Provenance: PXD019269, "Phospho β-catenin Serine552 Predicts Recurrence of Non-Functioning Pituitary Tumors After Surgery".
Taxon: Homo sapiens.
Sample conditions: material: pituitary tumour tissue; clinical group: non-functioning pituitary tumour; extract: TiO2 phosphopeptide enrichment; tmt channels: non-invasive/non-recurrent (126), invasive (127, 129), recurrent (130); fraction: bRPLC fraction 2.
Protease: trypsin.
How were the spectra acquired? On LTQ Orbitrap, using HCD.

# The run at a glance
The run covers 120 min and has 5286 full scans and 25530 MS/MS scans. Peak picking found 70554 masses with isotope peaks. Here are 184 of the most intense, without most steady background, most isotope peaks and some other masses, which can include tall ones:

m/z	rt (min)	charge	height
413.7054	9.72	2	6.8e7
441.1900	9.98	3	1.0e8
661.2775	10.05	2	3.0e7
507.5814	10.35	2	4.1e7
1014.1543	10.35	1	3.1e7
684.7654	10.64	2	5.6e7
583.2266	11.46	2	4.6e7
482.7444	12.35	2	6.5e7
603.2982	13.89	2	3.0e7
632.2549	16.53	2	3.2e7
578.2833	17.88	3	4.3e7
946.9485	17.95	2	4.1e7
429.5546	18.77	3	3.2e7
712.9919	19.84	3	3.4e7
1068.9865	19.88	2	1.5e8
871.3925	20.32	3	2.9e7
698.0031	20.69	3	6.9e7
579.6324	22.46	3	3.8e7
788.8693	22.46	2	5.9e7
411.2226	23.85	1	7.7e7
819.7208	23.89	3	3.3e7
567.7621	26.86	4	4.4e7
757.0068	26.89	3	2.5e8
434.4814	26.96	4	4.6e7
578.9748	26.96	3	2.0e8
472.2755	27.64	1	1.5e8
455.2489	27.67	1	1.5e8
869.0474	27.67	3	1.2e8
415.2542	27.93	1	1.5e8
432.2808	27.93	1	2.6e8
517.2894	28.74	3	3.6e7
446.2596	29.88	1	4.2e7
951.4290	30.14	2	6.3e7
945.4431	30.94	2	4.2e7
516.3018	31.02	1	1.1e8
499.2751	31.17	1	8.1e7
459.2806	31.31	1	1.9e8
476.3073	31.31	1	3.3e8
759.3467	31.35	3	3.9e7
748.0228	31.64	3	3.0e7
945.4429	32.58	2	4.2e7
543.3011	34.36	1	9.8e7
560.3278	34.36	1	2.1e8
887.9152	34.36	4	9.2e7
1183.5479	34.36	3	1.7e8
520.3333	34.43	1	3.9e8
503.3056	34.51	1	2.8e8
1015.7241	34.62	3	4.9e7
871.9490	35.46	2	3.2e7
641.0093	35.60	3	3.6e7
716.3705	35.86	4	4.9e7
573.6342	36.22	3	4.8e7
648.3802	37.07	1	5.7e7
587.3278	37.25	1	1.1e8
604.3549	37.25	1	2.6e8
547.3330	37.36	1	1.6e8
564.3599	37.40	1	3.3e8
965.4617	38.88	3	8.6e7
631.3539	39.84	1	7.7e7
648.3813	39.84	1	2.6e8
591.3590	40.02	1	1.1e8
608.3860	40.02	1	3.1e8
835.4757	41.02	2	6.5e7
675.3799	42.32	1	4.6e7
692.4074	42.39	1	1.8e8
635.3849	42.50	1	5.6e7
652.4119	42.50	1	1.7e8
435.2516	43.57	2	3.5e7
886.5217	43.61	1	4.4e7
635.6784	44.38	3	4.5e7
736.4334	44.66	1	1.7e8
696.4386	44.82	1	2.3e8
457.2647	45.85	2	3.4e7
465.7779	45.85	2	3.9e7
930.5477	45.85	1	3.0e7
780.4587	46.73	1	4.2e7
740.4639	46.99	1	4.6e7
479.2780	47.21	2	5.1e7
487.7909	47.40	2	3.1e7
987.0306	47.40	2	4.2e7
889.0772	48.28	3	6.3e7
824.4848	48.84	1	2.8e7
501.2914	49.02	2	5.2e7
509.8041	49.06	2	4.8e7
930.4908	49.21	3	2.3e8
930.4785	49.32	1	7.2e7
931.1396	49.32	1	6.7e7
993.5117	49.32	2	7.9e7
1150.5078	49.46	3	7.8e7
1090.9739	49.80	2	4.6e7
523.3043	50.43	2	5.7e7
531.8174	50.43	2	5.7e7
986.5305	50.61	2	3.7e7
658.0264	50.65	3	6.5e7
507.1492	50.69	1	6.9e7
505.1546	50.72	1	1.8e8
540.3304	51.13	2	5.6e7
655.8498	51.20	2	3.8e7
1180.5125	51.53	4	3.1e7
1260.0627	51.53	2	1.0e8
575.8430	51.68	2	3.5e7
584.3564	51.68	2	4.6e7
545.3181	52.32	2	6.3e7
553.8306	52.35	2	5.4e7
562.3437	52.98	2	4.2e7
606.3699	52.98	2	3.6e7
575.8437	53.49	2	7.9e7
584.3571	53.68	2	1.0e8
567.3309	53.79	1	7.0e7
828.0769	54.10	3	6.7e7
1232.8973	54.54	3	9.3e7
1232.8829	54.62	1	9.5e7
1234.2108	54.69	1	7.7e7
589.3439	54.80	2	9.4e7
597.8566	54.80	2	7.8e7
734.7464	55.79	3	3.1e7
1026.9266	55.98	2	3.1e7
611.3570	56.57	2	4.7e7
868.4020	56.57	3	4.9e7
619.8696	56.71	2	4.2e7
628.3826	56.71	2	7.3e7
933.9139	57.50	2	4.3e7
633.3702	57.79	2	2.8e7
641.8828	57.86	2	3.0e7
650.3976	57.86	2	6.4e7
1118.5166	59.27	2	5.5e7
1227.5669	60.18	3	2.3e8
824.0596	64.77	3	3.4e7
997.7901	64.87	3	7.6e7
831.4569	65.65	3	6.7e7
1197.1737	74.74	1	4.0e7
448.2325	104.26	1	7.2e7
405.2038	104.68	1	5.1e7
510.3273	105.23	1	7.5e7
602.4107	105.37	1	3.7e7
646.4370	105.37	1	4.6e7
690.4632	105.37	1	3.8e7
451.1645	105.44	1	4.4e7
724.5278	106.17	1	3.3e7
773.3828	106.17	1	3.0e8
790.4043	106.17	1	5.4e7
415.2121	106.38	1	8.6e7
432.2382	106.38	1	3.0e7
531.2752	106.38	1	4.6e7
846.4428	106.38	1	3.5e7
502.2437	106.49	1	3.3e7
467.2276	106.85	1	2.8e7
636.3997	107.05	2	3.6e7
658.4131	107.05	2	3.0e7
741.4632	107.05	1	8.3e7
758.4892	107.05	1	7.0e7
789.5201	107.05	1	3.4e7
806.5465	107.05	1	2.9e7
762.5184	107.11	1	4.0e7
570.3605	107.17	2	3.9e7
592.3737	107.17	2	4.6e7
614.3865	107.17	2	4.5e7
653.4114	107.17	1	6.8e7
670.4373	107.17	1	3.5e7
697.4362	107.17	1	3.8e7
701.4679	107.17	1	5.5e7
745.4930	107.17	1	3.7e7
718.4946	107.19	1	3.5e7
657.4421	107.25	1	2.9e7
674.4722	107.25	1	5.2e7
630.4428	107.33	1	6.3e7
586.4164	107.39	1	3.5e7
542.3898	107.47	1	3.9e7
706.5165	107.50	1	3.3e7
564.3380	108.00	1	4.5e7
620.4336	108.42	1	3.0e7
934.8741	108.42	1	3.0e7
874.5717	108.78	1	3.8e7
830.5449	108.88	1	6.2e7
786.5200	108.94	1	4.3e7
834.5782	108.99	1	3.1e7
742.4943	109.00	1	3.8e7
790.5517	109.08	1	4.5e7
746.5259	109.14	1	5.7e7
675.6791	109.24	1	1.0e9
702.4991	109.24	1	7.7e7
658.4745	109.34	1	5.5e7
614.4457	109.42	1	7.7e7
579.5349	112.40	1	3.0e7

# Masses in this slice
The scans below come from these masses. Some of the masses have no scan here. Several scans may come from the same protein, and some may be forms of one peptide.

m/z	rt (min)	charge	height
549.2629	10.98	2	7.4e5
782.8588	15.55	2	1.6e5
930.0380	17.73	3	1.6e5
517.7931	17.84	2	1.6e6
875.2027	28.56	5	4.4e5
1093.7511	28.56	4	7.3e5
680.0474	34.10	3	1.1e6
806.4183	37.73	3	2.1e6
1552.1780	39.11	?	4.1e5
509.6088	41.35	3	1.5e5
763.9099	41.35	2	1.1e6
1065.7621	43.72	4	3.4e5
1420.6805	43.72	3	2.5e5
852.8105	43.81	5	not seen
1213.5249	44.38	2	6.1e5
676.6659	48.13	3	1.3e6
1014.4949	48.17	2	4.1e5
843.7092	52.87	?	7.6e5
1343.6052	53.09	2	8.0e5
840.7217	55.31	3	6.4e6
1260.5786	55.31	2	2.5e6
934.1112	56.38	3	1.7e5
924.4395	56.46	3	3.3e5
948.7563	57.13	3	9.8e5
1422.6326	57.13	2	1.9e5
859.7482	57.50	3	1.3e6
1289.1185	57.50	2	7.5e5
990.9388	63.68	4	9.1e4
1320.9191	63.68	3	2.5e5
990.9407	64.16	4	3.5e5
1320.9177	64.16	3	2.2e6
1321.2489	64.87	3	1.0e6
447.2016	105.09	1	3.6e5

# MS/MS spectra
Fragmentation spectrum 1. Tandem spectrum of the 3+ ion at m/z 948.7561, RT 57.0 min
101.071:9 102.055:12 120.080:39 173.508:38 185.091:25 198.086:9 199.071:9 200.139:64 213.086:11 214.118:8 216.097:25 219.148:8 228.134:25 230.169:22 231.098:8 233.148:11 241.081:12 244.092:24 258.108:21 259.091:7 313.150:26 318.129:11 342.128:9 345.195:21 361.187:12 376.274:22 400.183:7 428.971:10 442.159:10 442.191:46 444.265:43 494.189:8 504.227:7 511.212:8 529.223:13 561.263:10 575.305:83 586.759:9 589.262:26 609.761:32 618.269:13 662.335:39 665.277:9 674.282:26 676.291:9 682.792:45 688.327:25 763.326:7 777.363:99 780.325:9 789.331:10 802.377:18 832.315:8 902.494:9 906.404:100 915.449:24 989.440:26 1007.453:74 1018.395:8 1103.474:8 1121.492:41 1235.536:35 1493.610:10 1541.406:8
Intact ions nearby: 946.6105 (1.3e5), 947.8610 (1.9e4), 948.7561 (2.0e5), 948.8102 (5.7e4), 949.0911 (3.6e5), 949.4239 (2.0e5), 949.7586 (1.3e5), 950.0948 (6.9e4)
Best candidate: (tmt)-DVMSDETNNEETESPSQEFVNIT - almost certain, 99%
Protein: Microtubule-associated protein 1B (MAP1B, P46821)
Labelled peaks: 101.071 is immonium Q, 102.055 is y1-H2O+, 120.080 is immonium F, 185.091 is SP internal, 198.086 is TN-H2O internal, 200.139 is NI-CO internal, 213.086 is ET-H2O internal, 214.118 is VN internal, 216.097 is TN internal, 228.134 is NI internal, 230.169 is intact tag, 231.098 is ET internal, 233.148 is y2+, 241.081 is EE-H2O internal, 244.092 is NE internal, 258.108 is QE internal, 259.091 is EE internal, 313.150 is PSQ internal, 318.129 is TES internal, 345.195 is b1+, 361.187 is FVN internal, 400.183 is SPSQ internal, 442.191 is PSQE internal, 444.265 is b2+, 575.305 is b3+, 589.262 is PSQEF internal, 662.335 is b4+, 688.327 is PSQEFV internal, 777.363 is b5+, 906.404 is b6+, 989.440 is b7-H2O+, 1007.453 is b7+, 1103.474 is b8-H2O+, 1121.492 is b8+, 1235.536 is b9+, 1493.610 is b11+

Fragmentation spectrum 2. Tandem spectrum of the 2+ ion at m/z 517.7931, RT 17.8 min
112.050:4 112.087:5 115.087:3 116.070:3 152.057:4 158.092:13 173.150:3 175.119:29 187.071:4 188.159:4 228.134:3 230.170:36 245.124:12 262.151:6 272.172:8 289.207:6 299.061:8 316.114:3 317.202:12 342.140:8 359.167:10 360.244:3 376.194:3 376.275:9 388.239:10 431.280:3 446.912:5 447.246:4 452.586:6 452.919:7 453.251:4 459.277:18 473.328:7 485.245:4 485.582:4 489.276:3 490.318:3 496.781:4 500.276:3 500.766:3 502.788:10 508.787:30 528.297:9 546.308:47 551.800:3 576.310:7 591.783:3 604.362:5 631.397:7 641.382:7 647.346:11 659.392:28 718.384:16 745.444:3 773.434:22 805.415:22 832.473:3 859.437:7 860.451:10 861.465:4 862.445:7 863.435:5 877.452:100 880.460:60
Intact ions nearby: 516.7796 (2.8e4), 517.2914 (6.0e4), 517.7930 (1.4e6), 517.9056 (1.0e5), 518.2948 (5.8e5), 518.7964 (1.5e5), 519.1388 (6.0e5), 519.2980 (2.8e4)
Best candidate: (tmt)-SAASLNSR - almost certain, 99%
Protein: Serine protease 1 (PRSS1, P00760, Bos taurus), a common contaminant
Labelled peaks: 112.087 is immonium R-NH3, 158.092 is y1-NH3+, 175.119 is y1+, 228.134 is LN internal, 230.170 is intact tag, 245.124 is y2-NH3+, 262.151 is y2+, 289.207 is a1+, 317.202 is b1+, 359.167 is y3-NH3+, 360.244 is a2+, 376.194 is y3+, 388.239 is b2+, 431.280 is a3+, 459.277 is b3+, 489.276 is y4+, 508.787 is precursor-H2O++, 528.297 is b4-H2O+, 546.308 is b4+, 576.310 is y5+, 631.397 is a5+, 641.382 is b5-H2O+, 647.346 is y6+, 659.392 is b5+, 718.384 is y7+, 745.444 is a6+, 773.434 is b6+

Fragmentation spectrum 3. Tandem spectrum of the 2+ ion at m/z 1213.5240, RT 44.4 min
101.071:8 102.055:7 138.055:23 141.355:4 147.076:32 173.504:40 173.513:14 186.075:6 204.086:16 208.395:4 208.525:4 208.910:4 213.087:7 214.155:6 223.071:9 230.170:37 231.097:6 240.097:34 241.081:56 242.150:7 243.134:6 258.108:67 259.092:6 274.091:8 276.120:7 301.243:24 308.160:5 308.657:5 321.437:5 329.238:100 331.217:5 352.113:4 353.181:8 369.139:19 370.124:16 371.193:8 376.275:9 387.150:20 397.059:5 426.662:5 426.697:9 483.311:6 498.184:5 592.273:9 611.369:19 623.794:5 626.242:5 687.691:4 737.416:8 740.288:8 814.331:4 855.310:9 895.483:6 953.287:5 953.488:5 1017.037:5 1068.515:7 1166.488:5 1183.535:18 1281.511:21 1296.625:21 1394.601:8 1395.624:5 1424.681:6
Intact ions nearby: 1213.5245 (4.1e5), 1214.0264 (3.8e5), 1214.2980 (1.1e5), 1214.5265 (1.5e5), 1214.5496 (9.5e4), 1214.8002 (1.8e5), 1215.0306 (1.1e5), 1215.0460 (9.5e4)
Best candidate: (tmt)-VPGQGS(ph)SEDDLQEEEQIEQ - about even, 50%; (tmt)-VPGQGSS(ph)EDDLQEEEQIEQ - about even, 45%
Protein: Secretogranin-2 (SCG2, P13521)
Labelled peaks (first sequence): 101.071 is immonium Q, 102.055 is immonium E, 147.076 is y1+, 214.155 is LQ-CO internal, 230.170 is intact tag, 242.150 is LQ internal, 243.134 is IE internal, 258.108 is y2-H2O+, 259.092 is y2-NH3+, 276.120 is y2+, 301.243 is a1+, 329.238 is b1+, 369.139 is QEE-H2O internal, 371.193 is y3-H2O+, 387.150 is QEE internal, 483.311 is b3+, 611.369 is b4+, 737.416 is b6-H3PO4+, 953.488 is b8-H3PO4+, 1068.515 is b9-H3PO4+, 1166.488 is b9+, 1183.535 is b10-H3PO4+, 1281.511 is b10+, 1296.625 is b11-H3PO4+, 1394.601 is b11+, 1424.681 is b12-H3PO4+

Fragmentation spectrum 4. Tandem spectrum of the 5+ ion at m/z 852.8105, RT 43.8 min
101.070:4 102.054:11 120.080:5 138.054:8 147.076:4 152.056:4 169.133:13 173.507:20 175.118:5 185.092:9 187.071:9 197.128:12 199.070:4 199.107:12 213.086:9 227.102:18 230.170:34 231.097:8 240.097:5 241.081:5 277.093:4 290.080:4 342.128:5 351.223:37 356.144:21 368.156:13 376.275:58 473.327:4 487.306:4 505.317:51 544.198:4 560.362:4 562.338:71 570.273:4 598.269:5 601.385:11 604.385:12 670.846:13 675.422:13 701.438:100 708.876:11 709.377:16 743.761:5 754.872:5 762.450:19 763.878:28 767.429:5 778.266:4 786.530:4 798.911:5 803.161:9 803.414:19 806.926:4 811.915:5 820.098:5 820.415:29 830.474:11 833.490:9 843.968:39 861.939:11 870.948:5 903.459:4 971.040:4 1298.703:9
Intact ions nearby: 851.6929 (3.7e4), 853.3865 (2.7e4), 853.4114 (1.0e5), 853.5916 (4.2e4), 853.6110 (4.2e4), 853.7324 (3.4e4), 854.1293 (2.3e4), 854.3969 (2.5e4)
Best candidate: EVTK(tmt)GPAESPDEGITTTEGEGEC(cam)EQTPEELEPVEK(tmt) - highly likely, 90%
Protein: Microtubule-associated protein 1B (MAP1B, P46821)
Labelled peaks: 101.070 is immonium Q, 102.054 is a1+, 169.133 is PV-CO internal, 185.092 is SP internal, 187.071 is EG internal, 197.128 is PV internal, 199.107 is TP internal, 213.086 is PD internal, 227.102 is PE internal, 230.170 is intact tag, 231.097 is TE internal, 290.080 is EC(cam) internal, 342.128 is PDE internal, 351.223 is y4++, 356.144 is PEE internal, 376.275 is y1+, 487.306 is y2-H2O+, 505.317 is y2+, 598.269 is PEELE internal, 604.385 is y3+, 670.846 is b11++, 701.438 is y4+, 754.872 is b13-H2O++, 763.878 is b13++, 811.915 is b14-NH3++, 820.415 is b14++, 830.474 is y5+, 861.939 is b15-H2O++, 870.948 is b15++, 1298.703 is y9+

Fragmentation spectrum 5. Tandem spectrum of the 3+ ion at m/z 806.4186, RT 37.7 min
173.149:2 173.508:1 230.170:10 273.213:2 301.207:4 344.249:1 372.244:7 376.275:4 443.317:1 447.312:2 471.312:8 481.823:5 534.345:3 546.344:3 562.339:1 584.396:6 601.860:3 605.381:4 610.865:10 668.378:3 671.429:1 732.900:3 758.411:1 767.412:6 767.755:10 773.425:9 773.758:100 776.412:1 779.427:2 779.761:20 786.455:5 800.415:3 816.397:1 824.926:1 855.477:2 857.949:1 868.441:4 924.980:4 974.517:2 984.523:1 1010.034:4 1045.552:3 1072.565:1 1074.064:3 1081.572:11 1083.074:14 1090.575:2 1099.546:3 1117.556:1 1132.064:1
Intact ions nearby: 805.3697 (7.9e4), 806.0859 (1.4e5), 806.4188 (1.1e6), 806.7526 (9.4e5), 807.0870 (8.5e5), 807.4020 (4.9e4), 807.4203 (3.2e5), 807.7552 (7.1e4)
Best candidate: (tmt)-AAVLSDS(ph)EDEEK(tmt)ASAK(tmt) - almost certain, 99%
Protein: Protein IWS1 homolog (IWS1, Q96ST2)
Labelled peaks: 230.170 is intact tag, 273.213 is a1+, 301.207 is b1+, 344.249 is a2+, 372.244 is b2+, 376.275 is y1+, 443.317 is a3+, 447.312 is y2+, 471.312 is b3+, 481.823 is y5++, 534.345 is y3+, 546.344 is y6++, 584.396 is b4+, 601.860 is y7-H2O++, 605.381 is y4+, 610.865 is y7++, 668.378 is y8++, 671.429 is b5+, 732.900 is y9++, 767.412 is y10-H3PO4++, 773.758 is precursor-H3PO4+++, 786.455 is b6+, 800.415 is precursor-H2O+++, 816.397 is y10++, 824.926 is y11-H3PO4++, 855.477 is b7-H3PO4+, 857.949 is b12-H3PO4++, 868.441 is y12-H3PO4++, 924.980 is y13-H3PO4++, 974.517 is y14-H3PO4++, 984.523 is b8-H3PO4+, 1010.034 is y15-H3PO4++, 1099.546 is b9-H3PO4+

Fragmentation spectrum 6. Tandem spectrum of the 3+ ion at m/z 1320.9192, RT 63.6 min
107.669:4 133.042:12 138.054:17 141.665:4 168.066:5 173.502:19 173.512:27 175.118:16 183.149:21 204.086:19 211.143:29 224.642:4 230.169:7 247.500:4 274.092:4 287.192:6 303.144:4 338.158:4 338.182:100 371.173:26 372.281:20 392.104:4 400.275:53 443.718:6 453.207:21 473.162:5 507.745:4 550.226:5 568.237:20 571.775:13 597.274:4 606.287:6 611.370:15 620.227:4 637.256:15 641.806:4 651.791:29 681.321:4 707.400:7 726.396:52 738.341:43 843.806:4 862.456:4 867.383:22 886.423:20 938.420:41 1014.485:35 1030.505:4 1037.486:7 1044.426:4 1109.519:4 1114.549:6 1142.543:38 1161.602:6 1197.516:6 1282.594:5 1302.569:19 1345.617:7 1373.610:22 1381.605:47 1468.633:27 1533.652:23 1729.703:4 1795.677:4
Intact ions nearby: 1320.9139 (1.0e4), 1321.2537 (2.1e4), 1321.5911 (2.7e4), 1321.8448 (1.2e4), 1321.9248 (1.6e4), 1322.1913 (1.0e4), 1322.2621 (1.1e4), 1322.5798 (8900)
Best candidate: (tmt)-GLPNDC(cam)QQC(cam)AC(cam)PLISSSNNFSPSC(cam)VAEGLDDYR - almost certain, 99%
Protein: Laminin subunit alpha-2 (LAMA2, P24043)
Labelled peaks: 133.042 is immonium C(cam), 175.118 is y1+, 183.149 is LP-CO internal, 211.143 is LP internal, 230.169 is intact tag, 287.192 is b1+, 338.182 is y2+, 371.173 is C(cam)PL internal, 372.281 is a2+, 392.104 is C(cam)AC(cam) internal, 400.275 is b2+, 453.207 is y3+, 550.226 is y4-H2O+, 568.237 is y4+, 611.370 is b4+, 681.321 is y5+, 726.396 is b5+, 738.341 is y6+, 867.383 is y7+, 886.423 is b6+, 938.420 is y8+, 1014.485 is b7+, 1037.486 is y9+, 1044.426 is y19-NH3++, 1114.549 is a8+, 1142.543 is b8+, 1197.516 is y10+, 1302.569 is b9+, 1345.617 is a10+, 1373.610 is b10+, 1381.605 is y12+, 1468.633 is y13+, 1533.652 is b11+

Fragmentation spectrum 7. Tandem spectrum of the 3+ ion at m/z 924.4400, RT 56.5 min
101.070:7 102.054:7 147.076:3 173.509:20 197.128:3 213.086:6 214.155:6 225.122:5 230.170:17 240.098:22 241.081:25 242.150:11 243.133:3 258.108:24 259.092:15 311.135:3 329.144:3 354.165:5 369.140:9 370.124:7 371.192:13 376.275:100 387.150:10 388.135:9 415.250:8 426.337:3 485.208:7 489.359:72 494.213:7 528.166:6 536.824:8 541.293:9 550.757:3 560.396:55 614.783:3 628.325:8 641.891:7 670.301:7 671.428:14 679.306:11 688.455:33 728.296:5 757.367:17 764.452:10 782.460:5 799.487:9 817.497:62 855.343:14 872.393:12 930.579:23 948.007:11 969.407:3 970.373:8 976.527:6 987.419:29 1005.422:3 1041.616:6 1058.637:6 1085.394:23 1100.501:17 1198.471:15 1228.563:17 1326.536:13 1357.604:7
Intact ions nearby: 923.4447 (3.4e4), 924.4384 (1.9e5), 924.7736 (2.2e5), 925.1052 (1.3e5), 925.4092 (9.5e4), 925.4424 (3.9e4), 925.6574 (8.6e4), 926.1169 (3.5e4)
Best candidate: (tmt)-GQGS(ph)SEDDLQEEEQIEQAIK(tmt) - more likely than not, 75%; (tmt)-GQGSS(ph)EDDLQEEEQIEQAIK(tmt) - less likely, 20%
Protein: Secretogranin-2 (SCG2, P13521)
Labelled peaks (first sequence): 101.070 is immonium Q, 102.054 is immonium E, 214.155 is LQ-CO internal, 225.122 is IE-H2O internal, 230.170 is intact tag, 240.098 is QE-H2O internal, 241.081 is EE-H2O internal, 242.150 is LQ internal, 243.133 is IE internal, 258.108 is QE internal, 259.092 is EE internal, 311.135 is EQA-H2O internal, 329.144 is EQA internal, 369.140 is QEE-H2O internal, 370.124 is EEE-H2O internal, 371.192 is LQE internal, 376.275 is y1+, 387.150 is QEE internal, 388.135 is EEE internal, 415.250 is b2+, 489.359 is y2+, 541.293 is b4-H3PO4+, 560.396 is y3+, 628.325 is b5-H3PO4+, 671.428 is y4-NH3+, 688.455 is y4+, 757.367 is b6-H3PO4+, 799.487 is y5-H2O+, 817.497 is y5+, 855.343 is b6+, 872.393 is b7-H3PO4+, 930.579 is y6+, 970.373 is b7+, 987.419 is b8-H3PO4+, 1041.616 is y7-NH3+, 1058.637 is y7+, 1085.394 is b8+, 1100.501 is b9-H3PO4+, 1198.471 is b9+, 1228.563 is b10-H3PO4+, 1326.536 is b10+, 1357.604 is b11-H3PO4+

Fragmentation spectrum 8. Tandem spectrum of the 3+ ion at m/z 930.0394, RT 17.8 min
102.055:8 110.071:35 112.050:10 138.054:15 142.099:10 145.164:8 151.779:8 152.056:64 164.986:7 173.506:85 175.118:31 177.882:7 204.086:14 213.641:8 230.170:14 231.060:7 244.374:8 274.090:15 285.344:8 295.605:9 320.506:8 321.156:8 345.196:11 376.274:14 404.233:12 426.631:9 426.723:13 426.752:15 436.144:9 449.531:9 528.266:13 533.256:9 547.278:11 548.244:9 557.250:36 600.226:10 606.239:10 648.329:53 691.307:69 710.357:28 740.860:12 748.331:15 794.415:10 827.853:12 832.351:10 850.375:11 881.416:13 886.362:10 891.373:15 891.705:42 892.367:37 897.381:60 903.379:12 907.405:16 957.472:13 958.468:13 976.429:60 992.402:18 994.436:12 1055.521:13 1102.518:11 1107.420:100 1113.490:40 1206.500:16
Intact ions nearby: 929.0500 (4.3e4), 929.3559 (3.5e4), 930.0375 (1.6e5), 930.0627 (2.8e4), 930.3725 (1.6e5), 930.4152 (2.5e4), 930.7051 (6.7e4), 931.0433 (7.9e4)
Best candidate: (tmt)-DSGSDGEDDVNEQHS(ph)GSDTGSVER - almost certain, 98%
Protein: Protein IWS1 homolog (IWS1, Q96ST2)
Labelled peaks: 102.055 is immonium E, 110.071 is immonium H, 175.118 is y1+, 230.170 is intact tag, 231.060 is DD internal, 345.196 is b1+, 404.233 is a2+, 547.278 is y5+, 557.250 is y11-H3PO4++, 606.239 is y11++, 648.329 is y6+, 691.307 is b5+, 748.331 is b6+, 832.351 is y15-H2O++, 850.375 is y8+, 892.367 is b15-H3PO4++, 897.381 is precursor-H3PO4+++, 907.405 is y9+, 976.429 is y10-H3PO4+, 992.402 is b8+, 1107.420 is b9+, 1113.490 is y11-H3PO4+, 1206.500 is b10+

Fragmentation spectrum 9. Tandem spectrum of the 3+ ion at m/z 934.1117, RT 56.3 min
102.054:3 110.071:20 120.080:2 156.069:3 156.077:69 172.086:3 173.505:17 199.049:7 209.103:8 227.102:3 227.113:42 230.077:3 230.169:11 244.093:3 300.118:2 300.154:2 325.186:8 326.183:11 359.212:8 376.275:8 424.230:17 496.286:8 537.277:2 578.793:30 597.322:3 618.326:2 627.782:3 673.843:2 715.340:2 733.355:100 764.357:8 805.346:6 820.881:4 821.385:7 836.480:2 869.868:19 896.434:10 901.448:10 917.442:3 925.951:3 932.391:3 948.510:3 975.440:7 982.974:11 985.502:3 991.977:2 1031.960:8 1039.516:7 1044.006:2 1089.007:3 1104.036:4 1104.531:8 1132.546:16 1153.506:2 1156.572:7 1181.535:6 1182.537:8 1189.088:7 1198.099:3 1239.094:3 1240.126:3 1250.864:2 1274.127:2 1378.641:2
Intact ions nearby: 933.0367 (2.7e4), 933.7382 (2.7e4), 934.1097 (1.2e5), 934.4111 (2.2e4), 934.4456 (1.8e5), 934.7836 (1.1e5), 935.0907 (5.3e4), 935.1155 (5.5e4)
Best candidate: (tmt)-EATSDPSRT(ph)PEEEPLNLEGLVAH - highly likely, 95%
Protein: Tensin-1 (TNS1, Q9HBL0)
Labelled peaks: 102.054 is immonium E, 110.071 is immonium H, 156.077 is y1+, 209.103 is y2-H2O+, 227.102 is PE internal, 227.113 is y2+, 230.169 is intact tag, 300.118 is SDP internal, 300.154 is LEG internal, 325.186 is PLN internal, 326.183 is y3+, 359.212 is b1+, 496.286 is y5+, 537.277 is b8++, 578.793 is b9-H3PO4++, 618.326 is b4+, 627.782 is b9++, 715.340 is b5-H2O+, 733.355 is b5+, 805.346 is b12++, 820.881 is b13-H3PO4++, 869.868 is b13++, 901.448 is precursor-H3PO4+++, 917.442 is b7+, 925.951 is b15-H3PO4++, 948.510 is y9-NH3+, 982.974 is b16-H3PO4++, 985.502 is y18-H3PO4++, 1031.960 is b16++, 1039.516 is b17-H3PO4++, 1104.036 is b18-H3PO4++, 1104.531 is b18-H3PO4++ M+1, 1132.546 is b19-H3PO4++, 1156.572 is b9-H3PO4+, 1181.535 is b19++, 1189.088 is b20-H3PO4++

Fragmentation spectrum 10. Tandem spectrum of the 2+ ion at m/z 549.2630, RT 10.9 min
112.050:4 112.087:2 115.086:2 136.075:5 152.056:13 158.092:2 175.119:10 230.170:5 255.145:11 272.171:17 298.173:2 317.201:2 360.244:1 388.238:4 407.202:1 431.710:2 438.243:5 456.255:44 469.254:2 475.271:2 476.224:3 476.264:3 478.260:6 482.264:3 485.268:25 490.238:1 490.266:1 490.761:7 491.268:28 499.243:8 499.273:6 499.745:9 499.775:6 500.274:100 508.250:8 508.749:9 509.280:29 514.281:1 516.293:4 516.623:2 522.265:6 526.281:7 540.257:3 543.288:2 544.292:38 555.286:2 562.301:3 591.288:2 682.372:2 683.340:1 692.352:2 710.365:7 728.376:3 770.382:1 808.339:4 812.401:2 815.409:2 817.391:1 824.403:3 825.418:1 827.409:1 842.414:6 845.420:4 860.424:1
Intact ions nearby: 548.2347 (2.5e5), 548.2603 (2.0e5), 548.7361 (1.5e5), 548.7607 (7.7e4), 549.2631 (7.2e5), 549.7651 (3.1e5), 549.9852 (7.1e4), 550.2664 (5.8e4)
Best candidate: (tmt)-SASS(ph)PSPR - highly likely, 90%; (tmt)-SASSPS(ph)PR - less likely, 5%
Protein: E3 ubiquitin-protein ligase TRIP12 (TRIP12, Q14669)
Labelled peaks (first sequence): 112.087 is immonium R-NH3, 158.092 is y1-NH3+, 175.119 is y1+, 230.170 is intact tag, 255.145 is y2-NH3+, 272.171 is y2+, 317.201 is b1+, 360.244 is a2+, 388.238 is b2+, 438.243 is y4-H2O+, 456.255 is y4+, 475.271 is b3+, 500.274 is precursor-H3PO4++, 540.257 is precursor-H2O++, 544.292 is b4-H3PO4+, 683.340 is y7-H3PO4+, 728.376 is b6-H3PO4+, 808.339 is b6-H2O+

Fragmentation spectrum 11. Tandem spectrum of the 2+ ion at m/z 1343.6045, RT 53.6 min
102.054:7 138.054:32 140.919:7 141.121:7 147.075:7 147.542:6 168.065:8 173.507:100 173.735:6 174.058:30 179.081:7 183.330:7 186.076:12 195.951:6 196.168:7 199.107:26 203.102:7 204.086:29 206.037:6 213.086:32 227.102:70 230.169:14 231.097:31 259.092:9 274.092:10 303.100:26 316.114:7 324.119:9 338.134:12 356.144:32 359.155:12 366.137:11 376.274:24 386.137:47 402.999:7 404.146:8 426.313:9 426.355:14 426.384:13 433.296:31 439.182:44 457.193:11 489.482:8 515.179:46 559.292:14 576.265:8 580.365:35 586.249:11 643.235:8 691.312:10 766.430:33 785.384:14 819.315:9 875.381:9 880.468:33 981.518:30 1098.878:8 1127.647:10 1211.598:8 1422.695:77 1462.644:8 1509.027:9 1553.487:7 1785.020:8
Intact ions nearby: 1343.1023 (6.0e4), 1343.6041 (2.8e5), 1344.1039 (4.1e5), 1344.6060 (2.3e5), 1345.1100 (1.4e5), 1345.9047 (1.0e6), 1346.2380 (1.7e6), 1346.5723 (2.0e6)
Best candidate: (ac)-METEQPEETFPNTETNGEFGK(tmt) - almost certain, 99%
Protein: Heterogeneous nuclear ribonucleoprotein K (HNRNPK, P61978)
Labelled peaks: 102.054 is immonium E, 174.058 is b1+, 230.169 is intact tag, 303.100 is b2+, 338.134 is PEE-H2O internal, 356.144 is PEE internal, 359.155 is TEQ internal, 376.274 is y1+, 386.137 is b3-H2O+, 404.146 is b3+, 433.296 is y2+, 457.193 is PEET internal, 515.179 is b4-H2O+, 580.365 is y3+, 643.235 is b5-H2O+, 766.430 is y5+, 785.384 is y12++, 880.468 is y6+, 981.518 is y7+, 1211.598 is y9+, 1422.695 is y11+

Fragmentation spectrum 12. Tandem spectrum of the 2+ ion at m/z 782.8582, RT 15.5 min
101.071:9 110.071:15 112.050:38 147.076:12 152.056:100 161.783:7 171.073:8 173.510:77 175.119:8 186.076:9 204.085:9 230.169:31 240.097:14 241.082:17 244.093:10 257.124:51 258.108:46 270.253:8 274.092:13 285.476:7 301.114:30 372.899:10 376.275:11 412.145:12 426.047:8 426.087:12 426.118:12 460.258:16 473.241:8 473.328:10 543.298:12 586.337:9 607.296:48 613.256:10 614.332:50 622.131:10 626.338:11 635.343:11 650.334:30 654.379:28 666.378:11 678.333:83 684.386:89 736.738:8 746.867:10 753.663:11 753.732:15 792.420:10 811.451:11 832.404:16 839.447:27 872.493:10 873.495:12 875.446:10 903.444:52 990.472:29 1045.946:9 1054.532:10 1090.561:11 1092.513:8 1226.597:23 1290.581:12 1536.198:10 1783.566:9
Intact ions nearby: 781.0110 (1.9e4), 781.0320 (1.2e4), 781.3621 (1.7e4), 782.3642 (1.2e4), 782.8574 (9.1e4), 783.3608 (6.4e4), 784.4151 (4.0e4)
Best candidate: (tmt)-TEM(ox)APGASQGDQQ - almost certain, 99%
Protein: CKLF-like MARVEL transmembrane domain-containing protein 5 (CMTM5, Q96DZ9)
Labelled peaks: 101.071 is immonium Q, 147.076 is y1+, 230.169 is intact tag, 257.124 is y2-H2O+, 258.108 is y2-NH3+, 301.114 is QGD internal, 460.258 is b2+, 543.298 is b3-CH4SO+, 607.296 is b3+, 614.332 is b4-CH4SO+, 650.334 is a4+, 678.333 is b4+, 832.404 is b6+, 839.447 is b7-CH4SO+, 875.446 is a7+, 903.444 is b7+, 990.472 is b8+, 1054.532 is b9-CH4SO+, 1290.581 is b11+

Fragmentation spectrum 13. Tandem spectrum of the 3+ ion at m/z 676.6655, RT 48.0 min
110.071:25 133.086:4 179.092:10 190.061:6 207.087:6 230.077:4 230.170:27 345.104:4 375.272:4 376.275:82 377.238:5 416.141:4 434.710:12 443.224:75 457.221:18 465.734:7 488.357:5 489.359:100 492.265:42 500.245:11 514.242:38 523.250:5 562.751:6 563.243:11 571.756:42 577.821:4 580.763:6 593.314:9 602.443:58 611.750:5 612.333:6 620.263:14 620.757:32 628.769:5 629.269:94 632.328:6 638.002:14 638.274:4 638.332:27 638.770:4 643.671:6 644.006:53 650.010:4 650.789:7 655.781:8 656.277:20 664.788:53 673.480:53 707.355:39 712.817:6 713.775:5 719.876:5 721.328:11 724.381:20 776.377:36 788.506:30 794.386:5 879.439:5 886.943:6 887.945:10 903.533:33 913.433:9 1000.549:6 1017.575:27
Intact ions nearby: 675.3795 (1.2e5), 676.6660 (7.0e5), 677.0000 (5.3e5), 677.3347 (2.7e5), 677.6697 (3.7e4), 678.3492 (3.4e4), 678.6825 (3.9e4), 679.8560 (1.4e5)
Best candidate: (tmt)-FDTNS(ph)HNDDALLK(tmt) - almost certain, 99%
Protein: Somatotropin (GH1, P01241)
Labelled peaks: 110.071 is immonium H, 230.077 is ND internal, 230.170 is intact tag, 345.104 is NDD internal, 376.275 is y1+, 377.238 is b1+, 416.141 is NDDA internal, 457.221 is b6-H3PO4++, 489.359 is y2+, 492.265 is b2+, 514.242 is b7-H3PO4++, 571.756 is b8-H3PO4++, 577.821 is y8++, 593.314 is b3+, 602.443 is y3+, 612.333 is y9-H3PO4++, 629.269 is b9-H3PO4++, 644.006 is precursor-H3PO4+++, 664.788 is b10-H3PO4++, 673.480 is y4+, 707.355 is b4+, 713.775 is b10++, 719.876 is y11-H3PO4++, 721.328 is b11-H3PO4++, 776.377 is b5-H3PO4+, 788.506 is y5+, 903.533 is y6+, 913.433 is b6-H3PO4+, 1000.549 is y7-NH3+, 1017.575 is y7+

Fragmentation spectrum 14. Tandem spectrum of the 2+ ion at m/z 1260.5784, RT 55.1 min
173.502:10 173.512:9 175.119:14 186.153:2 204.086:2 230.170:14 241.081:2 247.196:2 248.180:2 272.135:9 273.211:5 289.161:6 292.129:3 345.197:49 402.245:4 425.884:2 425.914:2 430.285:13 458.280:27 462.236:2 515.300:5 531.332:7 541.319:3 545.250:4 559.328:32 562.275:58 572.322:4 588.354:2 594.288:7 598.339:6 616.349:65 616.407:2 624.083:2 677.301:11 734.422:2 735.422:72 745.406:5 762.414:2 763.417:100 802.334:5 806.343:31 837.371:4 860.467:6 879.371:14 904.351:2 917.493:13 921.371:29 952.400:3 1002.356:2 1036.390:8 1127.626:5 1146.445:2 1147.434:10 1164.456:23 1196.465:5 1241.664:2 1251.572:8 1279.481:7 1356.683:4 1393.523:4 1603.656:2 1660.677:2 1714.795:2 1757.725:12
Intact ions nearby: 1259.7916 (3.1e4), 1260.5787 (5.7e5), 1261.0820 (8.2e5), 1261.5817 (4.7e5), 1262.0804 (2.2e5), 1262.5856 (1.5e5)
Best candidate: (tmt)-DLTGFPGPLNDQDN(deam)EDC(cam)INR - almost certain, 99%
Protein: Alpha-2-macroglobulin (A2M, P01023)
Labelled peaks: 175.119 is y1+, 230.170 is intact tag, 272.135 is y2-NH3+, 289.161 is y2+, 345.197 is b1+, 402.245 is y3+, 430.285 is a2+, 458.280 is b2+, 531.332 is a3+, 541.319 is b3-H2O+, 545.250 is y4-NH3+, 559.328 is b3+, 562.275 is y4+, 588.354 is a4+, 594.288 is PGPLND internal, 598.339 is b4-H2O+, 616.349 is b4+, 677.301 is y5+, 735.422 is a5+, 745.406 is b5-H2O+, 763.417 is b5+, 802.334 is y13++, 806.343 is y6+, 860.467 is b6+, 879.371 is y15++, 904.351 is y7-NH3+, 917.493 is b7+, 921.371 is y7+, 1036.390 is y8+, 1127.626 is b9+, 1146.445 is y9-H2O+, 1147.434 is y9-NH3+, 1164.456 is y9+, 1241.664 is b10+, 1251.572 is precursor-H2O++, 1279.481 is y10+, 1356.683 is b11+, 1393.523 is y11+, 1603.656 is y13+, 1660.677 is y14+, 1714.795 is b14+, 1757.725 is y15+

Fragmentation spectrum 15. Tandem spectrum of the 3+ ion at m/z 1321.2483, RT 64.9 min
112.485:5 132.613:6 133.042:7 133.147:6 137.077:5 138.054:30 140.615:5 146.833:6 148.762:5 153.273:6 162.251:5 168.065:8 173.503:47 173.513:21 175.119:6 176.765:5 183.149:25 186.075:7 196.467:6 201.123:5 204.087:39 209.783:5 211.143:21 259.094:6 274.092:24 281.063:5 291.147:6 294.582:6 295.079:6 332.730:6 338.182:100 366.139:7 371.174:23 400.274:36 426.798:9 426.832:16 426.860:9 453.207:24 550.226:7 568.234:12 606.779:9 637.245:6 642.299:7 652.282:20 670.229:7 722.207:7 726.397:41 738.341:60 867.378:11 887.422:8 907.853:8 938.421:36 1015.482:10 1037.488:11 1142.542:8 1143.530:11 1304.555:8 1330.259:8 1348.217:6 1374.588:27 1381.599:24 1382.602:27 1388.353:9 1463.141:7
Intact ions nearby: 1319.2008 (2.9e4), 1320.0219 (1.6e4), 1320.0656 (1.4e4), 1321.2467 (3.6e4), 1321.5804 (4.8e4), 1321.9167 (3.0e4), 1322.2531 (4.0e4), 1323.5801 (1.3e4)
Relative to scan 6, the neutral mass is about 0.99 Da heavier. The peaks in common include scan 6's y2+, y3+, y4+, y6+, y7+, y8+, y9+ and y12+. Moved by the same mass: that scan's b8+ to 1143.530, b10+ to 1374.588.
Best candidate: (tmt)-GLPNDC(cam)Q(deam)QC(cam)AC(cam)PLISSSNNFSPSC(cam)VAEGLDDYR - more likely than not, 75%; (tmt)-GLPNDC(cam)QQ(deam)C(cam)AC(cam)PLISSSNNFSPSC(cam)VAEGLDDYR - less likely, 10%
Protein: Laminin subunit alpha-2 (LAMA2, P24043)
Labelled peaks (first sequence): 133.042 is immonium C(cam), 175.119 is y1+, 183.149 is LP-CO internal, 201.123 is IS internal, 211.143 is LP internal, 338.182 is y2+, 371.174 is C(cam)PL internal, 400.274 is b2+, 453.207 is y3+, 550.226 is y4-H2O+, 568.234 is y4+, 726.397 is b5+, 738.341 is y6+, 867.378 is y7+, 938.421 is y8+, 1037.488 is y9+, 1143.530 is b8+, 1374.588 is b10+, 1381.599 is y12+, 1382.602 is y12+ M+1

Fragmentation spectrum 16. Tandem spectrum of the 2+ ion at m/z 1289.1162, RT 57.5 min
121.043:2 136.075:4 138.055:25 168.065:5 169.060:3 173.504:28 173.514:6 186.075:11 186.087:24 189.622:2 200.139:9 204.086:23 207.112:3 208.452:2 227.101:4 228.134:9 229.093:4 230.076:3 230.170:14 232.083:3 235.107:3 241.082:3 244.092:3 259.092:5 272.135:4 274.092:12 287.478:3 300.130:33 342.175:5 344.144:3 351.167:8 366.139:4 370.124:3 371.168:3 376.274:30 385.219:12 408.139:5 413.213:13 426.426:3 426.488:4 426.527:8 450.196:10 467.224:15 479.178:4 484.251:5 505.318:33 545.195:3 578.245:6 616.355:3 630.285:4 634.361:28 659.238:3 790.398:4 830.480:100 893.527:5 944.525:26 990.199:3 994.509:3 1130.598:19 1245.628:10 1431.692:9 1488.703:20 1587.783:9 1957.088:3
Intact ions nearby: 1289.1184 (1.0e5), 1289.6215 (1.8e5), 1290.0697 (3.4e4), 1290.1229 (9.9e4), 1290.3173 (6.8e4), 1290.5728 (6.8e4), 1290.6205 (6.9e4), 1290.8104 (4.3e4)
Best candidate: ANNIAYEDVVGGEDWNPVEEK(tmt) - almost certain, 99%
Protein: Secretogranin-2 (SCG2, P13521)
Labelled peaks: 136.075 is immonium Y, 169.060 is b2-NH3+, 186.087 is b2+, 200.139 is NI-CO internal, 207.112 is AY-CO internal, 228.134 is NI internal, 229.093 is NN internal, 230.170 is intact tag, 235.107 is AY internal, 241.082 is EE-H2O internal, 244.092 is GGE internal, 259.092 is EE internal, 272.135 is a3+, 300.130 is b3+, 342.175 is NNI internal, 344.144 is EDV internal, 376.274 is y1+, 385.219 is a4+, 408.139 is YED internal, 413.213 is b4+, 467.224 is b5-NH3+, 479.178 is AYED internal, 484.251 is b5+, 505.318 is y2+, 545.195 is EDWN internal, 616.355 is y3-H2O+, 630.285 is b6-NH3+, 634.361 is y3+, 830.480 is y5+, 944.525 is y6+, 1130.598 is y7+, 1245.628 is y8+, 1431.692 is y10+, 1488.703 is y11+, 1587.783 is y12+

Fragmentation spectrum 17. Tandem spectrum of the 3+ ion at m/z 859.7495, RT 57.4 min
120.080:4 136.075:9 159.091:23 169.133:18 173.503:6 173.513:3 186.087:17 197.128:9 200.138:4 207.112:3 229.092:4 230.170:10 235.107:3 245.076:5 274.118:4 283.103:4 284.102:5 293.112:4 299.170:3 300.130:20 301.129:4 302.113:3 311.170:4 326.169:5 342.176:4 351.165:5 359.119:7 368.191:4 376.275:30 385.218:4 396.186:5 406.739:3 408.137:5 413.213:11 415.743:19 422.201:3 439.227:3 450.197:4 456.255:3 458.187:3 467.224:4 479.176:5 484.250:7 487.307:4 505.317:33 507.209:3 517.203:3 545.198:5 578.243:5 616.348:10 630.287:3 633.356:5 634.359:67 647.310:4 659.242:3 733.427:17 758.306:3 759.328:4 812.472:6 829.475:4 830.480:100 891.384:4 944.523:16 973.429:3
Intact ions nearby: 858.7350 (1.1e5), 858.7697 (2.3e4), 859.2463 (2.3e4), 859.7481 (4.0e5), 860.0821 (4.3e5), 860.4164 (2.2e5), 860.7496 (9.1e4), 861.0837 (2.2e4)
The same neutral mass as scan 16, at another charge and at about the same time. The peaks in common include scan 16's b3+, b4+, b5+, y1+, y2+, y3+, y5+ and y6+.
Best candidate: ANNIAYEDVVGGEDWNPVEEK(tmt) - almost certain, 99%
Protein: Secretogranin-2 (SCG2, P13521)
Labelled peaks: 136.075 is immonium Y, 159.091 is immonium W, 169.133 is PV-CO internal, 186.087 is b2+, 197.128 is PV internal, 207.112 is AY-CO internal, 229.092 is NN internal, 230.170 is intact tag, 235.107 is AY internal, 245.076 is ED internal, 274.118 is DW-CO internal, 283.103 is b3-NH3+, 293.112 is YE internal, 299.170 is NIA internal, 300.130 is b3+, 301.129 is WN internal, 302.113 is DW internal, 311.170 is NPV internal, 326.169 is PVE internal, 342.176 is NNI internal, 359.119 is GGED internal, 376.275 is y1+, 385.218 is a4+, 396.186 is b4-NH3+, 406.739 is y5-H2O++, 408.137 is YED internal, 413.213 is b4+, 415.743 is y5++, 456.255 is a5+, 467.224 is b5-NH3+, 479.176 is AYED internal, 484.250 is b5+, 487.307 is y2-H2O+, 505.317 is y2+, 507.209 is YEDV internal, 545.198 is EDWN internal, 616.348 is y3-H2O+, 630.287 is b6-NH3+, 634.359 is y3+, 647.310 is b6+, 733.427 is y4+, 759.328 is b7-NH3+, 812.472 is y5-H2O+, 830.480 is y5+, 891.384 is b8+, 944.523 is y6+, 973.429 is b9-NH3+

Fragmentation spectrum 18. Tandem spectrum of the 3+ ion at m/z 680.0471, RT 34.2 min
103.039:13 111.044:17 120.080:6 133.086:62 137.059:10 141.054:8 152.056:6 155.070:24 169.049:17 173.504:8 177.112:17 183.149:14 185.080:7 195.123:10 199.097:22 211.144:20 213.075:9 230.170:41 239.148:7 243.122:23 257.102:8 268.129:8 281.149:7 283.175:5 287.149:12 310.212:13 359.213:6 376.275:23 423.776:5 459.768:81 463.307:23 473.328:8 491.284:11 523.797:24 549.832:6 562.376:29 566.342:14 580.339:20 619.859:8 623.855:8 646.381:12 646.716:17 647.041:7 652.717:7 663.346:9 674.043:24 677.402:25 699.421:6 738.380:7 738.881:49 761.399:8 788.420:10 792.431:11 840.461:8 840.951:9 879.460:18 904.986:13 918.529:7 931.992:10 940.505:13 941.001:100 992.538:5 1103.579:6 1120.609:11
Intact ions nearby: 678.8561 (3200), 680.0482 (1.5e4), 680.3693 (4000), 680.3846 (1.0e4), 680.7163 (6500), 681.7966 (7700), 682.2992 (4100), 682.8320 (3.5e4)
Best candidate: (tmt)-ESK(tmt)DQLSDDVSK(tmt) - almost certain, 99%
Protein: Secretogranin-2 (SCG2, P13521)
Labelled peaks: 230.170 is intact tag, 359.213 is b1+, 376.275 is y1+, 459.768 is b4++, 463.307 is y2+, 523.797 is b5++, 562.376 is y3+, 580.339 is b6++, 623.855 is b7++, 674.043 is precursor-H2O+++, 677.402 is y4+, 738.881 is b9++, 788.420 is b10++, 792.431 is y5+, 840.461 is y11++, 879.460 is y6+, 918.529 is b4+, 992.538 is y7+, 1103.579 is y8-NH3+, 1120.609 is y8+

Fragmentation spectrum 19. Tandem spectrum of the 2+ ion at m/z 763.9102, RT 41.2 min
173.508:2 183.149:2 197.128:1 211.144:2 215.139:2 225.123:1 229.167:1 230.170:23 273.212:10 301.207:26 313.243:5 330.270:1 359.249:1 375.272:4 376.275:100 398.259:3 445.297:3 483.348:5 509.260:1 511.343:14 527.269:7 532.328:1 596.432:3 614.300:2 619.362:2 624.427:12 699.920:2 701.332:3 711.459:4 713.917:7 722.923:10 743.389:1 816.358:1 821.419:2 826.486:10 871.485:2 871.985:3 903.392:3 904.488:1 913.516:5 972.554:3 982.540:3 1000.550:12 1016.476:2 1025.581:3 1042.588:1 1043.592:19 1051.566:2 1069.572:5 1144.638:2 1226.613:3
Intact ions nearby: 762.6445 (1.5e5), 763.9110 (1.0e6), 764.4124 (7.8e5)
Best candidate: (tmt)-APILSDSSC(triox)K(tmt) - highly likely, 90%
Protein: Serine protease 1 (PRSS1, P00760, Bos taurus), a common contaminant
Labelled peaks: 183.149 is PI-CO internal, 211.144 is PI internal, 230.170 is intact tag, 273.212 is a1+, 301.207 is b1+, 359.249 is y1-NH3+, 376.275 is y1+, 398.259 is b2+, 483.348 is a3+, 509.260 is y2-H2O+, 511.343 is b3+, 527.269 is y2+, 596.432 is a4+, 614.300 is y3+, 624.427 is b4+, 701.332 is y4+, 711.459 is b5+, 816.358 is y5+, 826.486 is b6+, 903.392 is y6+, 913.516 is b7+, 972.554 is a8+, 982.540 is b8-H2O+, 1000.550 is b8+, 1016.476 is y7+, 1226.613 is y9+

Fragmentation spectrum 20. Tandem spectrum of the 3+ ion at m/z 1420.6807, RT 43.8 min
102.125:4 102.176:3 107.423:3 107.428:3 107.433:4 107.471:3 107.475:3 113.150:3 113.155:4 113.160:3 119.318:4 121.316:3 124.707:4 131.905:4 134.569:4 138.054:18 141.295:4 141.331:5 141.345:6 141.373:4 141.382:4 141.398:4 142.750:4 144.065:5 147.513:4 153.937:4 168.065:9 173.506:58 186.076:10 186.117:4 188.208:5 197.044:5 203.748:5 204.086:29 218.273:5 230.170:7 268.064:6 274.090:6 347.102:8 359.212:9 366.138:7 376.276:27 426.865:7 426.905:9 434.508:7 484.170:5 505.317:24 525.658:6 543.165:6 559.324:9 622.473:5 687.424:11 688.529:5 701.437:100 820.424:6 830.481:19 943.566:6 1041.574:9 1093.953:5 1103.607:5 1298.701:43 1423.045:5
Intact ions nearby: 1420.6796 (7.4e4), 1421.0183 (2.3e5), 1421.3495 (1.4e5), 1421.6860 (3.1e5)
Same neutral mass as scan 4, in a different charge state and at about the same time. The peaks in common include that scan's b14++, y1+, y2+, y4+, y5+ and y9+.
Best candidate: EVTK(tmt)GPAESPDEGITTTEGEGEC(cam)EQTPEELEPVEK(tmt) - highly likely, 90%
Protein: Microtubule-associated protein 1B (MAP1B, P46821)
Labelled peaks: 230.170 is intact tag, 347.102 is GEC(cam) internal, 376.276 is y1+, 505.317 is y2+, 687.424 is b4+, 701.437 is y4+, 820.424 is b14++, 830.481 is y5+, 943.566 is y6+, 1041.574 is b8+, 1298.701 is y9+

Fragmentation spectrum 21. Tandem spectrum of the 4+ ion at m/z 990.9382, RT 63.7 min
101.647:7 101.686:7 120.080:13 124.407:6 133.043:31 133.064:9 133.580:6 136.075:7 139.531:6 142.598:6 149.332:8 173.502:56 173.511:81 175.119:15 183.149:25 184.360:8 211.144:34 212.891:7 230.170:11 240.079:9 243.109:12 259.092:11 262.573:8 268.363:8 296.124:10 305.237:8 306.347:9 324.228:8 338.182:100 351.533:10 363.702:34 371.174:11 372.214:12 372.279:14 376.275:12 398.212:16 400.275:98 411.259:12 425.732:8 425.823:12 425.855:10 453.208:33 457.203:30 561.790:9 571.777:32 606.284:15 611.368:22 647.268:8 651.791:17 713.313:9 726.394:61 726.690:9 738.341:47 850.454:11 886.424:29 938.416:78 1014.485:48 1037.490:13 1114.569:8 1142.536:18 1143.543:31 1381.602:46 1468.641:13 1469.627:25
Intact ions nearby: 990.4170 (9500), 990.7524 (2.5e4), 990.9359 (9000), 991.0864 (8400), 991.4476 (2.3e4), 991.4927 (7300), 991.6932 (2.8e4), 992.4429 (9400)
The same neutral mass as scan 6, at another charge and at about the same time. The peaks in common include that scan's y1+, y2+, y3+, y6+, y8+, y9+, y12+ and y13+.
Best candidate: (tmt)-GLPNDC(cam)QQC(cam)AC(cam)PLISSSNNFSPSC(cam)VAEGLDDYR - highly likely, 90%
Protein: Laminin subunit alpha-2 (LAMA2, P24043)
Labelled peaks: 120.080 is immonium F, 133.043 is immonium C(cam), 136.075 is immonium Y, 175.119 is y1+, 183.149 is LP-CO internal, 211.144 is LP internal, 230.170 is intact tag, 324.228 is PLI internal, 338.182 is y2+, 371.174 is C(cam)PL internal, 372.279 is a2+, 400.275 is b2+, 411.259 is PLIS internal, 453.208 is y3+, 611.368 is b4+, 726.394 is b5+, 738.341 is y6+, 886.424 is b6+, 938.416 is y8+, 1014.485 is b7+, 1037.490 is y9+, 1142.536 is b8+, 1381.602 is y12+, 1468.641 is y13+

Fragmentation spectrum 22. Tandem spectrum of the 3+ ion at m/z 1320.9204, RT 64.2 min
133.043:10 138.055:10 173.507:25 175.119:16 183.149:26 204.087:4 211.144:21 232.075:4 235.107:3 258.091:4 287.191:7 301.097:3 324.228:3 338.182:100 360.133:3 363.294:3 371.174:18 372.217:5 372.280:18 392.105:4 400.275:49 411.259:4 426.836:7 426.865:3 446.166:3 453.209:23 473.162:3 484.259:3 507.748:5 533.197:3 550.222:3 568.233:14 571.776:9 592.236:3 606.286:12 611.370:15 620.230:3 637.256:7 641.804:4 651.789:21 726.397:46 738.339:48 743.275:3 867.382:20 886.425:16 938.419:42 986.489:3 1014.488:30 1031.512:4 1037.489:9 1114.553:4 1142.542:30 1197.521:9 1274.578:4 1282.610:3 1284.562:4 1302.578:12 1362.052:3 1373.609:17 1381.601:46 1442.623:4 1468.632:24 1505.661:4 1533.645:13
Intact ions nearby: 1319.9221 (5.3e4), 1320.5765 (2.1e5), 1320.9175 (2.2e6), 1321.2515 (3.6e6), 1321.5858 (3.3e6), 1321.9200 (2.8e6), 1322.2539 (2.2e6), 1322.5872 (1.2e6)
The same precursor as scan 6. The peaks in common include scan 6's y4+, y6+, y7+, y8+, y9+, y10+, y12+ and y13+.
Best candidate: (tmt)-GLPNDC(cam)QQC(cam)AC(cam)PLISSSNNFSPSC(cam)VAEGLDDYR - almost certain, 99%
Protein: Laminin subunit alpha-2 (LAMA2, P24043)
Labelled peaks: 133.043 is immonium C(cam), 175.119 is y1+, 183.149 is LP-CO internal, 211.144 is LP internal, 232.075 is C(cam)A internal, 235.107 is FS internal, 258.091 is C(cam)P internal, 287.191 is b1+, 324.228 is PLI internal, 338.182 is y2+, 360.133 is QC(cam)A internal, 371.174 is C(cam)PL internal, 372.280 is a2+, 392.105 is C(cam)AC(cam) internal, 400.275 is b2+, 411.259 is PLIS internal, 453.209 is y3+, 484.259 is C(cam)PLI internal, 550.222 is y4-H2O+, 568.233 is y4+, 611.370 is b4+, 726.397 is b5+, 738.339 is y6+, 743.275 is PNDC(cam)QQ internal, 867.382 is y7+, 886.425 is b6+, 938.419 is y8+, 986.489 is a7+, 1014.488 is b7+, 1037.489 is y9+, 1114.553 is a8+, 1142.542 is b8+, 1197.521 is y10+, 1274.578 is a9+, 1302.578 is b9+, 1373.609 is b10+, 1381.601 is y12+, 1468.632 is y13+, 1533.645 is b11+

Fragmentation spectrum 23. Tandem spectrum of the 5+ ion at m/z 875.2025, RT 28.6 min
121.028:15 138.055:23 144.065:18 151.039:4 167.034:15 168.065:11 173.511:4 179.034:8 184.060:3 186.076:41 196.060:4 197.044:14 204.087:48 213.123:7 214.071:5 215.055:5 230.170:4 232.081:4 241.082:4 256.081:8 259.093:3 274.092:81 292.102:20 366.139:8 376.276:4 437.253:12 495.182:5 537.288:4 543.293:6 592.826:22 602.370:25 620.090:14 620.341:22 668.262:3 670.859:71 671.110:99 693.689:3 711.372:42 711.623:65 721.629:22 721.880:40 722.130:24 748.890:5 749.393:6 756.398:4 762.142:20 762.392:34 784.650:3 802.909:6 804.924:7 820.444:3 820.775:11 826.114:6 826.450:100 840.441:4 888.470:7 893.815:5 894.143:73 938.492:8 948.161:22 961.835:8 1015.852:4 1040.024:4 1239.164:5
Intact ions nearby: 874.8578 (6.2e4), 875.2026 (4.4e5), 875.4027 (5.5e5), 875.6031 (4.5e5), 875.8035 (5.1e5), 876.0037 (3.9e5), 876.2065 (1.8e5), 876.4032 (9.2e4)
Best candidate: (tmt)-RVPSEAPPTEVPDRDPEK(tmt) plus O-linked sugar of composition HexNAc2Hex2NeuAc4 (+1894.646 Da), site not determined - highly likely, 90%
Protein: Dystroglycan 1 (DAG1, Q14118)
Labelled peaks: 138.055 is ox HexNAc fragment, 144.065 is ox HexNAc fragment, 168.065 is ox HexNAc-2H2O, 186.076 is ox HexNAc-H2O, 204.087 is ox HexNAc, 230.170 is intact tag, 274.092 is ox NeuAc-H2O, 292.102 is ox NeuAc, 366.139 is ox HexHexNAc, 376.276 is y1+, 437.253 is y5++, 543.293 is y7++, 592.826 is y8++, 602.370 is y3+, 620.090 is Y0++++, 620.341 is Y0++++ M+1, 670.859 is Y1++++, 671.110 is Y1++++ M+1, 756.398 is y11++, 804.924 is y12++, 826.450 is Y0+++, 840.441 is y13++, 894.143 is Y1+++, 938.492 is b15++, 1239.164 is Y0++

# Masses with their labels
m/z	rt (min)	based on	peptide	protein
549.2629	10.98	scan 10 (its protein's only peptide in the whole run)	(tmt)-SASS(ph)PSPR (site uncertain)	TRIP12 (rests on one peptide)
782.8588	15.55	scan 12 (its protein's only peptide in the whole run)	(tmt)-TEM(ox)APGASQGDQQ	CMTM5 (rests on one peptide)
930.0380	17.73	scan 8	(tmt)-DSGSDGEDDVNEQHS(ph)GSDTGSVER	IWS1
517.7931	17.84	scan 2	(tmt)-SAASLNSR	PRSS1 of Bos taurus, a contaminant
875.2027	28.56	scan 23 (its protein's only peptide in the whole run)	(tmt)-RVPSEAPPTEVPDRDPEK(tmt) and O-linked sugar of composition HexNAc2Hex2NeuAc4 (+1894.646 Da), position not fixed by the fragments	DAG1 (rests on one peptide)
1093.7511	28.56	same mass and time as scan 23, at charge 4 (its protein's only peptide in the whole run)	(tmt)-RVPSEAPPTEVPDRDPEK(tmt), carrying O-linked sugar of composition HexNAc2Hex2NeuAc4 (+1894.646 Da) at an undetermined site	DAG1 (rests on one peptide)
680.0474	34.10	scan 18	(tmt)-ESK(tmt)DQLSDDVSK(tmt)	SCG2
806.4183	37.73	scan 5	(tmt)-AAVLSDS(ph)EDEEK(tmt)ASAK(tmt)	IWS1
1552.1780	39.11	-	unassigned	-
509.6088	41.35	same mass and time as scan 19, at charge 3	(tmt)-APILSDSSC(triox)K(tmt)	PRSS1 of Bos taurus, a contaminant
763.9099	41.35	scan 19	(tmt)-APILSDSSC(triox)K(tmt)	PRSS1 of Bos taurus, a contaminant
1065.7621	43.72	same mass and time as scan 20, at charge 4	EVTK(tmt)GPAESPDEGITTTEGEGEC(cam)EQTPEELEPVEK(tmt)	MAP1B
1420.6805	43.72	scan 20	EVTK(tmt)GPAESPDEGITTTEGEGEC(cam)EQTPEELEPVEK(tmt)	MAP1B
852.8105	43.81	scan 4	EVTK(tmt)GPAESPDEGITTTEGEGEC(cam)EQTPEELEPVEK(tmt)	MAP1B
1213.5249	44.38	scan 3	(tmt)-VPGQGS(ph)SEDDLQEEEQIEQ (site uncertain)	SCG2
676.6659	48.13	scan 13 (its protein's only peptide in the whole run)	(tmt)-FDTNS(ph)HNDDALLK(tmt)	GH1 (rests on one peptide)
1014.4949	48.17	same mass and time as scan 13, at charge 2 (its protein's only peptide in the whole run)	(tmt)-FDTNS(ph)HNDDALLK(tmt)	GH1 (rests on one peptide)
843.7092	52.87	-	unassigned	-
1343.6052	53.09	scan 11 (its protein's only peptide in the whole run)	(ac)-METEQPEETFPNTETNGEFGK(tmt)	HNRNPK (rests on one peptide)
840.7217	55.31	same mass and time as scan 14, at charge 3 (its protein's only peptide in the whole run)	(tmt)-DLTGFPGPLNDQDN(deam)EDC(cam)INR	A2M (rests on one peptide)
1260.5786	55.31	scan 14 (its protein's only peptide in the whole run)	(tmt)-DLTGFPGPLNDQDN(deam)EDC(cam)INR	A2M (rests on one peptide)
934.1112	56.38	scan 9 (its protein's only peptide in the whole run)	(tmt)-EATSDPSRT(ph)PEEEPLNLEGLVAH	TNS1 (rests on one peptide)
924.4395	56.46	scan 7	(tmt)-GQGS(ph)SEDDLQEEEQIEQAIK(tmt) (site uncertain)	SCG2
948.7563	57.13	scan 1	(tmt)-DVMSDETNNEETESPSQEFVNIT	MAP1B
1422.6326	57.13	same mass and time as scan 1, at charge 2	(tmt)-DVMSDETNNEETESPSQEFVNIT	MAP1B
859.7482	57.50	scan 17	ANNIAYEDVVGGEDWNPVEEK(tmt)	SCG2
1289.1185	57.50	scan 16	ANNIAYEDVVGGEDWNPVEEK(tmt)	SCG2
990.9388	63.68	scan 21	(tmt)-GLPNDC(cam)QQC(cam)AC(cam)PLISSSNNFSPSC(cam)VAEGLDDYR	LAMA2
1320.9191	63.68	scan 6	(tmt)-GLPNDC(cam)QQC(cam)AC(cam)PLISSSNNFSPSC(cam)VAEGLDDYR	LAMA2
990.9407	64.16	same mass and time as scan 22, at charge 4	(tmt)-GLPNDC(cam)QQC(cam)AC(cam)PLISSSNNFSPSC(cam)VAEGLDDYR	LAMA2
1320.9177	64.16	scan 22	(tmt)-GLPNDC(cam)QQC(cam)AC(cam)PLISSSNNFSPSC(cam)VAEGLDDYR	LAMA2
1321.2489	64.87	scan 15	(tmt)-GLPNDC(cam)Q(deam)QC(cam)AC(cam)PLISSSNNFSPSC(cam)VAEGLDDYR (site uncertain)	LAMA2
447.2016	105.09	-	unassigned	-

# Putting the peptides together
- Scans 1, 4 and 20: 2 peptides of Microtubule-associated protein 1B (MAP1B, P46821). These scans cover residues 883-917 and 1141-1163 of its 2468 residues.
- Scans 2 and 19: 2 peptides of Serine protease 1 (PRSS1, P00760, Bos taurus), a common contaminant. These scans cover residues 115-122 and 163-172 of its 246 residues.
- Scans 3, 7, 16, 17 and 18: 4 peptides of Secretogranin-2 (SCG2, P13521). These scans cover residues 236-256, 298-309 and 527-548 of its 617 residues.
- Scans 5 and 8: 2 peptides of Protein IWS1 homolog (IWS1, Q96ST2). These scans cover residues 24-47 and 394-409 of its 819 residues.